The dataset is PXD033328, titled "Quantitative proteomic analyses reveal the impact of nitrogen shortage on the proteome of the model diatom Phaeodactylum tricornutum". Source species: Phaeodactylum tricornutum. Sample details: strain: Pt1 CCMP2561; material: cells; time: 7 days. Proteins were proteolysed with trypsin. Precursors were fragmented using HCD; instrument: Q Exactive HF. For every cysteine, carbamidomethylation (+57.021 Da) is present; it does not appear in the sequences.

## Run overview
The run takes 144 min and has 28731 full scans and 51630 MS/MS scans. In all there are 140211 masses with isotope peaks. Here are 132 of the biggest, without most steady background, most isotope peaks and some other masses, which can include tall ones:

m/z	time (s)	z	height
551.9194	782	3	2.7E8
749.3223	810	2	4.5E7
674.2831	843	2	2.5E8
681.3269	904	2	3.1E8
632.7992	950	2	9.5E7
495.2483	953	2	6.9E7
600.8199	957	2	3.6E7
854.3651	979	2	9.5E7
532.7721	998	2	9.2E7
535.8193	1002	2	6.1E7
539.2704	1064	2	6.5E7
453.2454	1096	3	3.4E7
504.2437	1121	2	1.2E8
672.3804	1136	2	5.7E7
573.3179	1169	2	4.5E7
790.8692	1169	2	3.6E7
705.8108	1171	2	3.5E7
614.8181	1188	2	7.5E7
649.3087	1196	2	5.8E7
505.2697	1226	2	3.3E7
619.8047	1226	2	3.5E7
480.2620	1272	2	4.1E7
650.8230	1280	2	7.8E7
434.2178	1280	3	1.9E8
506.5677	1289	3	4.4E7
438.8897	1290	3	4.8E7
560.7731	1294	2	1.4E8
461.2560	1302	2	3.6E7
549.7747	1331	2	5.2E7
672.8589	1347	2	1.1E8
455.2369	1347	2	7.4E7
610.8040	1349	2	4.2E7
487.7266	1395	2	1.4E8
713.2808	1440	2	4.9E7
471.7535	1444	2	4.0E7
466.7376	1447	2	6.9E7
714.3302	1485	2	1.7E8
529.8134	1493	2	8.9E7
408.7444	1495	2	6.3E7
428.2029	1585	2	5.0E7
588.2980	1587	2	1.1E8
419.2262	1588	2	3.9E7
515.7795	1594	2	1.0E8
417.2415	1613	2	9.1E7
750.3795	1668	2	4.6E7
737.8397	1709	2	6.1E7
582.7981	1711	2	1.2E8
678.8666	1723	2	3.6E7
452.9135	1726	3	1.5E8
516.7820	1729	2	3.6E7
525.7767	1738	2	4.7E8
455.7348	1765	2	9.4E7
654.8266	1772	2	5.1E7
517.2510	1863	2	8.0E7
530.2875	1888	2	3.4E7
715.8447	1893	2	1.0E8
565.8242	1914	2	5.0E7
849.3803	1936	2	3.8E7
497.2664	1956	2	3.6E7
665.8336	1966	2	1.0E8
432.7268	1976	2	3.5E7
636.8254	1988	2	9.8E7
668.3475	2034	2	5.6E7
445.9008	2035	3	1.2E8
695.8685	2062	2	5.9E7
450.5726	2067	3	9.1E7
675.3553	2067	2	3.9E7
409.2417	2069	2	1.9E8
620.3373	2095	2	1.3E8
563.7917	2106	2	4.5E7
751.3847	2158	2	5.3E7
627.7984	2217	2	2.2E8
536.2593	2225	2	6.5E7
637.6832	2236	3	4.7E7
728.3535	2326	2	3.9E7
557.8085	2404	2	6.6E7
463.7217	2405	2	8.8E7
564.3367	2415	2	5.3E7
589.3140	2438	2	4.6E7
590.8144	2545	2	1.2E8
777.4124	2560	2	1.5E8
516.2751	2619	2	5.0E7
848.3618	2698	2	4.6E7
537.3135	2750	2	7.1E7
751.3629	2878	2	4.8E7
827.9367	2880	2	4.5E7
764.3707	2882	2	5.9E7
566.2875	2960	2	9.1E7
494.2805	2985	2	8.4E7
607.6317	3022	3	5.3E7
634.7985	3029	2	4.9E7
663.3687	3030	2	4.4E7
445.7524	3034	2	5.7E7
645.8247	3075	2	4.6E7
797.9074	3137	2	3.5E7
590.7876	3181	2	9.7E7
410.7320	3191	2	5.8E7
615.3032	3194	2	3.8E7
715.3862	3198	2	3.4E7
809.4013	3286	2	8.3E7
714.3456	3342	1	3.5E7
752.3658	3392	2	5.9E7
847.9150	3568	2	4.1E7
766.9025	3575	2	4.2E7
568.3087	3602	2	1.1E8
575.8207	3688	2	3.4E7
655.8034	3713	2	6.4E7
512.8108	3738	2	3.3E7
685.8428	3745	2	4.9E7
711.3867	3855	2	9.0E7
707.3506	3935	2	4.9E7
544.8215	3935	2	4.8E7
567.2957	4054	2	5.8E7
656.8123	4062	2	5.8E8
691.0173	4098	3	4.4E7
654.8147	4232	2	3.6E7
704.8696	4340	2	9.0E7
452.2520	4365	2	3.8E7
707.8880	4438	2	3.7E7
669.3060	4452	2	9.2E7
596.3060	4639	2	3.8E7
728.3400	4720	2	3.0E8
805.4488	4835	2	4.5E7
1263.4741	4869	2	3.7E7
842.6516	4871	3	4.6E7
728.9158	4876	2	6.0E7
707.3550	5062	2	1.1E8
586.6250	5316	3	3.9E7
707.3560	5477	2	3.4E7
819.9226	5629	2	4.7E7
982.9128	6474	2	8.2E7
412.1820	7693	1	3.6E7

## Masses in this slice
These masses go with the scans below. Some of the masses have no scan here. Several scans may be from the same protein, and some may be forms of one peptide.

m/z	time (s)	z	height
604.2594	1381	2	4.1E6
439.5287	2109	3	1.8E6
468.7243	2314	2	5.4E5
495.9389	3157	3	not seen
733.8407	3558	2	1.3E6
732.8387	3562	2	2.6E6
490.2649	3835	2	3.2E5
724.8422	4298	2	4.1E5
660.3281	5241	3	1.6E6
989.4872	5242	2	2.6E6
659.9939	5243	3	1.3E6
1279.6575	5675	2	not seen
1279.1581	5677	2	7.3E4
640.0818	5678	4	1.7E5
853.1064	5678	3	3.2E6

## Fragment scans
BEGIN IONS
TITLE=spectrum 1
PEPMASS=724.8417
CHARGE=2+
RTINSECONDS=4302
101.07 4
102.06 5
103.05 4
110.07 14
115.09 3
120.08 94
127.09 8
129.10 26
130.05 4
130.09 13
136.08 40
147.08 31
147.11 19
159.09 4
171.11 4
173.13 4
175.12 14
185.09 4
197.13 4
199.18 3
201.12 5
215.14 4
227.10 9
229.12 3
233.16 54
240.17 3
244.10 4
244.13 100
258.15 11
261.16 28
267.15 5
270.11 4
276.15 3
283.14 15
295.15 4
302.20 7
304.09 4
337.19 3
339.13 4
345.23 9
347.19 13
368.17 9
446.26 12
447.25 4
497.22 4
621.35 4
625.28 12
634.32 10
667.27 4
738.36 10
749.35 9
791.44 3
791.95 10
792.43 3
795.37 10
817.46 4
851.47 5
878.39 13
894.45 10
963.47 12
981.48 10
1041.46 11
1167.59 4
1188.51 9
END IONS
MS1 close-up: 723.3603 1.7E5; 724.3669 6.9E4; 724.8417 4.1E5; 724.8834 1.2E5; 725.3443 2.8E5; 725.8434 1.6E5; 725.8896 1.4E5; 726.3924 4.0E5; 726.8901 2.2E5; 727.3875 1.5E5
ID: IFFYEDGMVAEK (secure, 99%)
Source protein: NADH dehydrogenase [ubiquinone] iron-sulfur protein 4, mitochondrial (PHATRDRAFT_48767, B7G8A8)
Fragment ions: immonium E at 102.06, immonium F at 120.08, y1-H2O at 129.10, y1-NH3 at 130.09, immonium Y at 136.08, y1 at 147.11, internal VA at 171.11, a2 at 233.16, y2-H2O at 258.15, b2 at 261.16, internal FF-CO at 267.15, y2 at 276.15, internal FF at 295.15, internal DGM at 304.09, y3 at 347.19, y4 at 446.26, y6 at 634.32, y7 at 749.35, y8 at 878.39, y9 at 1041.46, y10 at 1188.51

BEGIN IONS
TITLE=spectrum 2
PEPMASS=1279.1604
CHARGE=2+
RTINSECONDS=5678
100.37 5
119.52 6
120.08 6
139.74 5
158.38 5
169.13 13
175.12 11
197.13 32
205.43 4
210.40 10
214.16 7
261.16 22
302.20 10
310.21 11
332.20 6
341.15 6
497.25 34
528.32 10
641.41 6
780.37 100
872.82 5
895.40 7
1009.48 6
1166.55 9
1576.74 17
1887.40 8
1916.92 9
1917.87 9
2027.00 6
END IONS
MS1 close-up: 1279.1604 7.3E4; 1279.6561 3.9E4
ID: FLAPVLPENPAEISALDPADQGHR (probable, 90%)
Source protein: NADH dehydrogenase [ubiquinone] iron-sulfur protein 4, mitochondrial (PHATRDRAFT_48767, B7G8A8)
Fragment ions: immonium F at 120.08, internal PV-CO at 169.13, y1 at 175.12, internal PV at 197.13, b2 at 261.16, internal PVL at 310.21, b3 at 332.20, internal PEN at 341.15, y4 at 497.25, b5 at 528.32, b6 at 641.41, y7 at 780.37, y8 at 895.40, y11 at 1166.55, y15 at 1576.74, y18 at 1916.92

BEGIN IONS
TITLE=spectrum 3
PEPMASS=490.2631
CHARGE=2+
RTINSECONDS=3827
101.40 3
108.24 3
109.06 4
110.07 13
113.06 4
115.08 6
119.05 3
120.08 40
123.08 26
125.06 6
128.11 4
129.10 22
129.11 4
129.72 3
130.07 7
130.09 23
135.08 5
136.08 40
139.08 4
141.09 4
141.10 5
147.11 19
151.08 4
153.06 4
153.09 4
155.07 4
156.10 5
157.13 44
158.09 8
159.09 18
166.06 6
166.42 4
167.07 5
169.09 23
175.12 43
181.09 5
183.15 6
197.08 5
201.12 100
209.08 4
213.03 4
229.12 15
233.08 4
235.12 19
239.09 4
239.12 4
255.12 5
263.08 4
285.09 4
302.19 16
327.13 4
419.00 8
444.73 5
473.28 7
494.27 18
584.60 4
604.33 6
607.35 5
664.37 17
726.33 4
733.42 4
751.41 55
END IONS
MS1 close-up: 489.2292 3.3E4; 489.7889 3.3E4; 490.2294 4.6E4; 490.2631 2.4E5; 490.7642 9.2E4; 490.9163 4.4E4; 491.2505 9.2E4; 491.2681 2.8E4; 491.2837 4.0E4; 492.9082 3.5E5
ID: DLSGLTAFR (secure, 98%)
Source protein: FAD-binding PCMH-type domain-containing protein (PHATR_46664, B5Y3D6)
Fragment ions: immonium F at 120.08, immonium R at 129.11, y1-NH3 at 158.09, y1 at 175.12, a2 at 201.12, b2 at 229.12, y4-NH3++ at 239.12, y4 at 494.27, y5 at 607.35, y6 at 664.37, y7 at 751.41

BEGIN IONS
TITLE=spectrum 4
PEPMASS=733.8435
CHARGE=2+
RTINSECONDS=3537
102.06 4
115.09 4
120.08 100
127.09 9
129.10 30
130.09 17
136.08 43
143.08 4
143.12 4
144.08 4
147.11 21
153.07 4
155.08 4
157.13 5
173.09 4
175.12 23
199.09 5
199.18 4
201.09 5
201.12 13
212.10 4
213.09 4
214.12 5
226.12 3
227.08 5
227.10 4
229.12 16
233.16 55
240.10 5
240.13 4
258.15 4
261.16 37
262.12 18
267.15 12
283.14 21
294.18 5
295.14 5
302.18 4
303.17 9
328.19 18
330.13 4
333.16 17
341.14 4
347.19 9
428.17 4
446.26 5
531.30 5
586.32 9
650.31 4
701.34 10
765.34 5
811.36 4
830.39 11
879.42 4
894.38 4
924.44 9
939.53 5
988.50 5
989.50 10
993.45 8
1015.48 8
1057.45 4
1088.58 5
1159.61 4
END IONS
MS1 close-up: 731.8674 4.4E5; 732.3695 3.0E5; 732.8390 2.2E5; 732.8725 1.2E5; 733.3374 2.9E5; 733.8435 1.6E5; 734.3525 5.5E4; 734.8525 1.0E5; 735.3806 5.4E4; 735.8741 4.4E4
ID: IFFYEDGM(+15.99)VAEK with an M+2 precursor (secure, 99%)
Source protein: NADH dehydrogenase [ubiquinone] iron-sulfur protein 4, mitochondrial (PHATRDRAFT_48767, B7G8A8)
Fragment ions: immonium E at 102.06, immonium F at 120.08, y1-H2O at 129.10, y1-NH3 at 130.09, immonium Y at 136.08, y1 at 147.11, internal AE-CO at 173.09, internal AE at 201.09, a2 at 233.16, y2-H2O at 258.15, b2 at 261.16, internal FF-CO at 267.15, internal FF at 295.14, y3 at 347.19, y4 at 446.26, y6-CH4SO at 586.32, y6 at 650.31, y7-CH4SO at 701.34, y7 at 765.34, y8-CH4SO at 830.39, y8 at 894.38, y9-CH4SO at 993.45, y9 at 1057.45

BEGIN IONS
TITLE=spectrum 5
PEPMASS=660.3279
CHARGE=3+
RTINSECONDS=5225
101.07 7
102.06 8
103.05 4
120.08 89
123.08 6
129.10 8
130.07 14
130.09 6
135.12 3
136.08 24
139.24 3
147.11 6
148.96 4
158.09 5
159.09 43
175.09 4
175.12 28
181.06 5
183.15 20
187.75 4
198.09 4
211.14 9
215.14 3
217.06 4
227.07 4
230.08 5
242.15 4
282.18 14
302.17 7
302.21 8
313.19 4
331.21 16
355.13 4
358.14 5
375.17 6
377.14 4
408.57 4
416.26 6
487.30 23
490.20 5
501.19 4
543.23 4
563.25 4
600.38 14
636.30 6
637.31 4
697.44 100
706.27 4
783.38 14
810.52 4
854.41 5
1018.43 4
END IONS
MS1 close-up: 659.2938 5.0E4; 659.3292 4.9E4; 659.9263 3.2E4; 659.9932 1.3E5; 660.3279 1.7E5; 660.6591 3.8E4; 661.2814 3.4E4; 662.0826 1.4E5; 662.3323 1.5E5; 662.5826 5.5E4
ID: EDGAQYQDNFLPLAVAAR with an M+1 precursor (probable, 90%)
Source protein: NADH dehydrogenase [ubiquinone] iron-sulfur protein 4, mitochondrial (PHATRDRAFT_48767, B7G8A8)
Fragment ions: immonium Q at 101.07, a1 at 102.06, immonium F at 120.08, immonium Y at 136.08, y1-NH3 at 158.09, y1 at 175.12, internal LP-CO at 183.15, internal LP at 211.14, b2-H2O at 227.07, internal DN at 230.08, internal AVA at 242.15, internal PLA at 282.18, b4-H2O at 355.13, internal QDN at 358.14, y4 at 416.26, y5 at 487.30, b5 at 501.19, y6 at 600.38, y7 at 697.44, y8 at 810.52

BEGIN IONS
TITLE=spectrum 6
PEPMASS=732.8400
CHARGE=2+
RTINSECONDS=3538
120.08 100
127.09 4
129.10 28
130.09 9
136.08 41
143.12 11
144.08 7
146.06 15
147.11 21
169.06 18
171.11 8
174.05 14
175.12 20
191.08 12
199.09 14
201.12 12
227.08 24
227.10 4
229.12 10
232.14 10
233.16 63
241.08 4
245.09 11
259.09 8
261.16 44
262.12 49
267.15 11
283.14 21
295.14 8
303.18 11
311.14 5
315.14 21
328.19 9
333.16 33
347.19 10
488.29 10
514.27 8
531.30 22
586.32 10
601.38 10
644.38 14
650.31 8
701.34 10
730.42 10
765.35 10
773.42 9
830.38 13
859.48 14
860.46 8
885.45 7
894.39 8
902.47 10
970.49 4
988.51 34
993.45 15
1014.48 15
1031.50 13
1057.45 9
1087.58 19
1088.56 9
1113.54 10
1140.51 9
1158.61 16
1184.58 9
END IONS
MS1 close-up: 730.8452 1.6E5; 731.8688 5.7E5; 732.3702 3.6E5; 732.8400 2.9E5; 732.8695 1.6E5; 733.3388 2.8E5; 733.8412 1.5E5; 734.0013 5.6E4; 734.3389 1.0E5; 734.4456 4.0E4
Against scan 1, this peptide measures about 16.00 Da heavier. Recurring here: scan 1's b2, y1 and y3. Shifted by that mass: that scan's y6 to 650.31, y7 to 765.35, y8 to 894.39, y9 to 1057.45.
ID: IFFYEDGM(+15.99)VAEK (secure, 99%)
Source protein: NADH dehydrogenase [ubiquinone] iron-sulfur protein 4, mitochondrial (PHATRDRAFT_48767, B7G8A8)
Fragment ions: immonium F at 120.08, y1-H2O at 129.10, y1-NH3 at 130.09, immonium Y at 136.08, y1 at 147.11, a2 at 233.16, b2 at 261.16, y3 at 347.19, y6-CH4SO at 586.32, y6 at 650.31, y7-CH4SO at 701.34, y7 at 765.35, y8 at 894.39, y9-CH4SO at 993.45, y9 at 1057.45

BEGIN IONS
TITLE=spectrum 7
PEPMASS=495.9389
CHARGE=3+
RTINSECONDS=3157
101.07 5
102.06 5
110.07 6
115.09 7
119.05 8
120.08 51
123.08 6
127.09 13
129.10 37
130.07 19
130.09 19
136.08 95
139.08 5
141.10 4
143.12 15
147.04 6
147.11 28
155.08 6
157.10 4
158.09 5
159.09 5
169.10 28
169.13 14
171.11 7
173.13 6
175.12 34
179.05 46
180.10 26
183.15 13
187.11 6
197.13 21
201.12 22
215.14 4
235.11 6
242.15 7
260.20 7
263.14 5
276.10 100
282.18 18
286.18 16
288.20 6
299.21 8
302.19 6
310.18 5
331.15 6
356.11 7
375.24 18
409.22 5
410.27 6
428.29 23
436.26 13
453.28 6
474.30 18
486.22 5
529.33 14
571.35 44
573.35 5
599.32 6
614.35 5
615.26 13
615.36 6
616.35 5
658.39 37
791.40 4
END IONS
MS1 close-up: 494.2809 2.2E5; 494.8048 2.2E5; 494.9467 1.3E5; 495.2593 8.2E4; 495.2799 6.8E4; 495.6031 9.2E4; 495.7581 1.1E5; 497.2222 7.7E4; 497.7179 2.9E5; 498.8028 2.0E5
ID: AAVEEDVISPVTVR with an M+1 precursor (secure, 99%)
Source protein: NADH dehydrogenase [ubiquinone] iron-sulfur protein 4, mitochondrial (PHATRDRAFT_48767, B7G8A8)
Fragment ions: immonium E at 102.06, a2 at 115.09, y1-NH3 at 158.09, y1 at 175.12, b3 at 242.15, y5++ at 286.18, y3 at 375.24, y4 at 474.30, y5 at 571.35, b6 at 615.26, y6 at 658.39

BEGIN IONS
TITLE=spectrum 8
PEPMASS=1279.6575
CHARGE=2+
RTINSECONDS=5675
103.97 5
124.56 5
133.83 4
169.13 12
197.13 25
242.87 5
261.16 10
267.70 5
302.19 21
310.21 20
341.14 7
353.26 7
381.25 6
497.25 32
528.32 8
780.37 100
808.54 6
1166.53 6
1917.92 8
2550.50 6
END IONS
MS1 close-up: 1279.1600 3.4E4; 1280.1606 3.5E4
ID: FLAPVLPENPAEISALDPADQGHR with an M+1 precursor (uncertain, 60%)
Source protein: NADH dehydrogenase [ubiquinone] iron-sulfur protein 4, mitochondrial (PHATRDRAFT_48767, B7G8A8), if the peptide is right
Fragment ions: internal PV-CO at 169.13, internal PV at 197.13, b2 at 261.16, internal PVL at 310.21, internal PEN at 341.14, internal LAPV at 381.25, y4 at 497.25, b5 at 528.32, y7 at 780.37, y11 at 1166.53

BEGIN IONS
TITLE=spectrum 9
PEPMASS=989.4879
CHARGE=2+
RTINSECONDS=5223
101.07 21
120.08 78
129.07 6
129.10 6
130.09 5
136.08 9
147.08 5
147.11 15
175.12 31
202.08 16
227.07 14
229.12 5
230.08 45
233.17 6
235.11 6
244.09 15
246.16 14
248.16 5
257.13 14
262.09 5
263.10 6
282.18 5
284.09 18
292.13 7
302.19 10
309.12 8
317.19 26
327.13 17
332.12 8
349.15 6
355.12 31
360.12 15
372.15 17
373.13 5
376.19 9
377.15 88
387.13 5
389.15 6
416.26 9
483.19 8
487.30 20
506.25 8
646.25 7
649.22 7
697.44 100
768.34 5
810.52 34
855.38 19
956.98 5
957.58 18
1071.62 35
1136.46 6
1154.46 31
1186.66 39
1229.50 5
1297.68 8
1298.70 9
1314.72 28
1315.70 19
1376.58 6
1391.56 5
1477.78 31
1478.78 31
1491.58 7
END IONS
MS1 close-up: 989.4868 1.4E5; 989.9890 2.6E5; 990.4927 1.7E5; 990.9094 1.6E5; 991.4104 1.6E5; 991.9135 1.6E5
ID: EDGAQYQDNFLPLAVAAR (secure, 99%)
Source protein: NADH dehydrogenase [ubiquinone] iron-sulfur protein 4, mitochondrial (PHATRDRAFT_48767, B7G8A8)
Fragment ions: immonium Q at 101.07, immonium F at 120.08, internal GA at 129.07, immonium Y at 136.08, y1 at 175.12, internal DN-CO at 202.08, b2-H2O at 227.07, internal DN at 230.08, internal QD at 244.09, y2 at 246.16, internal GAQ at 257.13, internal PLA at 282.18, b3-H2O at 284.09, internal QY at 292.13, y3 at 317.19, b4-H2O at 355.12, internal DGAQ at 372.15, b4 at 373.13, internal DNF at 377.15, y4 at 416.26, b5-H2O at 483.19, y5 at 487.30, b6-H2O at 646.25, y7 at 697.44, y8 at 810.52, y9 at 957.58, y10 at 1071.62, y11 at 1186.66, y12-NH3 at 1297.68, y12-NH3 isotope at 1298.70, y12 at 1314.72, y13 at 1477.78, y13 isotope at 1478.78

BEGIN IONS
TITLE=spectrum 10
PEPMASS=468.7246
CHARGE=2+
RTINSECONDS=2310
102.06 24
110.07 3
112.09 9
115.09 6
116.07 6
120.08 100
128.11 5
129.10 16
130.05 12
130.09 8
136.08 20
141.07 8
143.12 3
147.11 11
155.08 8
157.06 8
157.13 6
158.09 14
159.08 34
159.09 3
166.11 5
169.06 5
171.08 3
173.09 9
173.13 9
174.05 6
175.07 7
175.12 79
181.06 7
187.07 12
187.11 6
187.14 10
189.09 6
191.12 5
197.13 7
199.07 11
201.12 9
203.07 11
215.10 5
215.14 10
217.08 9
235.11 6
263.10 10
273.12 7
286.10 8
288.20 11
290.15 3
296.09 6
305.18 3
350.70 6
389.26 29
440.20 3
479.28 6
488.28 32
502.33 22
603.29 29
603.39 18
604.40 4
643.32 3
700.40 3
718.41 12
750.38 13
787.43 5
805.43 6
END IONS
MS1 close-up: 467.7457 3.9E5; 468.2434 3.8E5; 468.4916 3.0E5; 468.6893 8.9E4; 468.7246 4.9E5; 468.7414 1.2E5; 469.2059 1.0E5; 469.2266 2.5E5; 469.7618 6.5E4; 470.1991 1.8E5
ID: DAFDVVDR (uncertain, 45%)
Source protein: FAD-binding PCMH-type domain-containing protein (PHATR_46664, B5Y3D6), if the peptide is right
Fragment ions: immonium R-NH3 at 112.09, immonium F at 120.08, y1-NH3 at 158.09, a2 at 159.08, b2-H2O at 169.06, y1 at 175.12, b2 at 187.07, y2-NH3 at 273.12, y2 at 290.15, y4 at 488.28, y6 at 750.38

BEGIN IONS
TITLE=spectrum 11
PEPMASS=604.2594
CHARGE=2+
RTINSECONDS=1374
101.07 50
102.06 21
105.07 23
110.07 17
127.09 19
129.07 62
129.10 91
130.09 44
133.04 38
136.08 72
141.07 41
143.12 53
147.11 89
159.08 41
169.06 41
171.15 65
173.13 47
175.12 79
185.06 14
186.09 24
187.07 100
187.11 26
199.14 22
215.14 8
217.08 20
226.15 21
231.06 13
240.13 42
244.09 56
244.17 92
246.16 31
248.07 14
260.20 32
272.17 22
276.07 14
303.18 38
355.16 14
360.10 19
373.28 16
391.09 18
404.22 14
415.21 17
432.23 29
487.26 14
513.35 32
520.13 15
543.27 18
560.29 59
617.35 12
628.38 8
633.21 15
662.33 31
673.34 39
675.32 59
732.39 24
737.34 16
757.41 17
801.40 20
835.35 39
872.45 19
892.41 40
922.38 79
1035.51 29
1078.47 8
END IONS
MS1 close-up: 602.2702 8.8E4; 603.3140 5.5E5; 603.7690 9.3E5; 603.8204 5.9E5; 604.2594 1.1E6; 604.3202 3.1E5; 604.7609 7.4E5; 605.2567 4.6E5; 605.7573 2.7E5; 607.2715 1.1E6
ID: EGVSCDQWAR (secure, 99%)
Source protein: NADH dehydrogenase [ubiquinone] iron-sulfur protein 4, mitochondrial (PHATRDRAFT_48767, B7G8A8)
Fragment ions: immonium Q at 101.07, a1 at 102.06, immonium C(cam) at 133.04, a2 at 159.08, b2-H2O at 169.06, y1 at 175.12, b2 at 187.07, y2 at 246.16, b4-H2O at 355.16, y3-NH3 at 415.21, y3 at 432.23, y4-NH3 at 543.27, y4 at 560.29, y5 at 675.32, y6 at 835.35, y7 at 922.38, y9 at 1078.47
Probably co-isolated: GAGECDDELIK, 2+, precursor 603.77. Ions: b2 at 129.07, y1 at 147.11, b3 at 186.09, y2 at 260.20, y3 at 373.28, y5 at 617.35, y7 at 892.41

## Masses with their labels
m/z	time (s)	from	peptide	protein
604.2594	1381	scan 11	EGVSCDQWAR	NADH dehydrogenase [ubiquinone] iron-sulfur protein 4, mitochondrial (B7G8A8)
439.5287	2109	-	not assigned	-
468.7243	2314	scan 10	DAFDVVDR (only a guess)	FAD-binding PCMH-type domain-containing protein (B5Y3D6), if the peptide is right
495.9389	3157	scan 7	AAVEEDVISPVTVR with an M+1 precursor	NADH dehydrogenase [ubiquinone] iron-sulfur protein 4, mitochondrial (B7G8A8)
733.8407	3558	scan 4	IFFYEDGM(+15.99)VAEK with an M+2 precursor	NADH dehydrogenase [ubiquinone] iron-sulfur protein 4, mitochondrial (B7G8A8)
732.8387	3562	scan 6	IFFYEDGM(+15.99)VAEK	NADH dehydrogenase [ubiquinone] iron-sulfur protein 4, mitochondrial (B7G8A8)
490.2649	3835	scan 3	DLSGLTAFR	FAD-binding PCMH-type domain-containing protein (B5Y3D6)
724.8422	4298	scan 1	IFFYEDGMVAEK	NADH dehydrogenase [ubiquinone] iron-sulfur protein 4, mitochondrial (B7G8A8)
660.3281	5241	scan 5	EDGAQYQDNFLPLAVAAR with an M+1 precursor	NADH dehydrogenase [ubiquinone] iron-sulfur protein 4, mitochondrial (B7G8A8)
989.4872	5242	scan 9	EDGAQYQDNFLPLAVAAR	NADH dehydrogenase [ubiquinone] iron-sulfur protein 4, mitochondrial (B7G8A8)
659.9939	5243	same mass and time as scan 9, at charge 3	EDGAQYQDNFLPLAVAAR	NADH dehydrogenase [ubiquinone] iron-sulfur protein 4, mitochondrial (B7G8A8)
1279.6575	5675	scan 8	FLAPVLPENPAEISALDPADQGHR with an M+1 precursor (uncertain)	NADH dehydrogenase [ubiquinone] iron-sulfur protein 4, mitochondrial (B7G8A8), if the peptide is right
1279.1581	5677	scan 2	FLAPVLPENPAEISALDPADQGHR	NADH dehydrogenase [ubiquinone] iron-sulfur protein 4, mitochondrial (B7G8A8)
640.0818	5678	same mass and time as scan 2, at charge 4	FLAPVLPENPAEISALDPADQGHR	NADH dehydrogenase [ubiquinone] iron-sulfur protein 4, mitochondrial (B7G8A8)
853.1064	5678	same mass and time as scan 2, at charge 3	FLAPVLPENPAEISALDPADQGHR	NADH dehydrogenase [ubiquinone] iron-sulfur protein 4, mitochondrial (B7G8A8)

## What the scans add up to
- Scans 1, 2, 4, 5, 6, 7, 9 and 11: 5 peptides of NADH dehydrogenase [ubiquinone] iron-sulfur protein 4, mitochondrial (PHATRDRAFT_48767, B7G8A8). These scans cover residues 92-105, 124-147, 179-190, 242-259 and 263-272 of its 314 residues. Scan 8 may belong here too.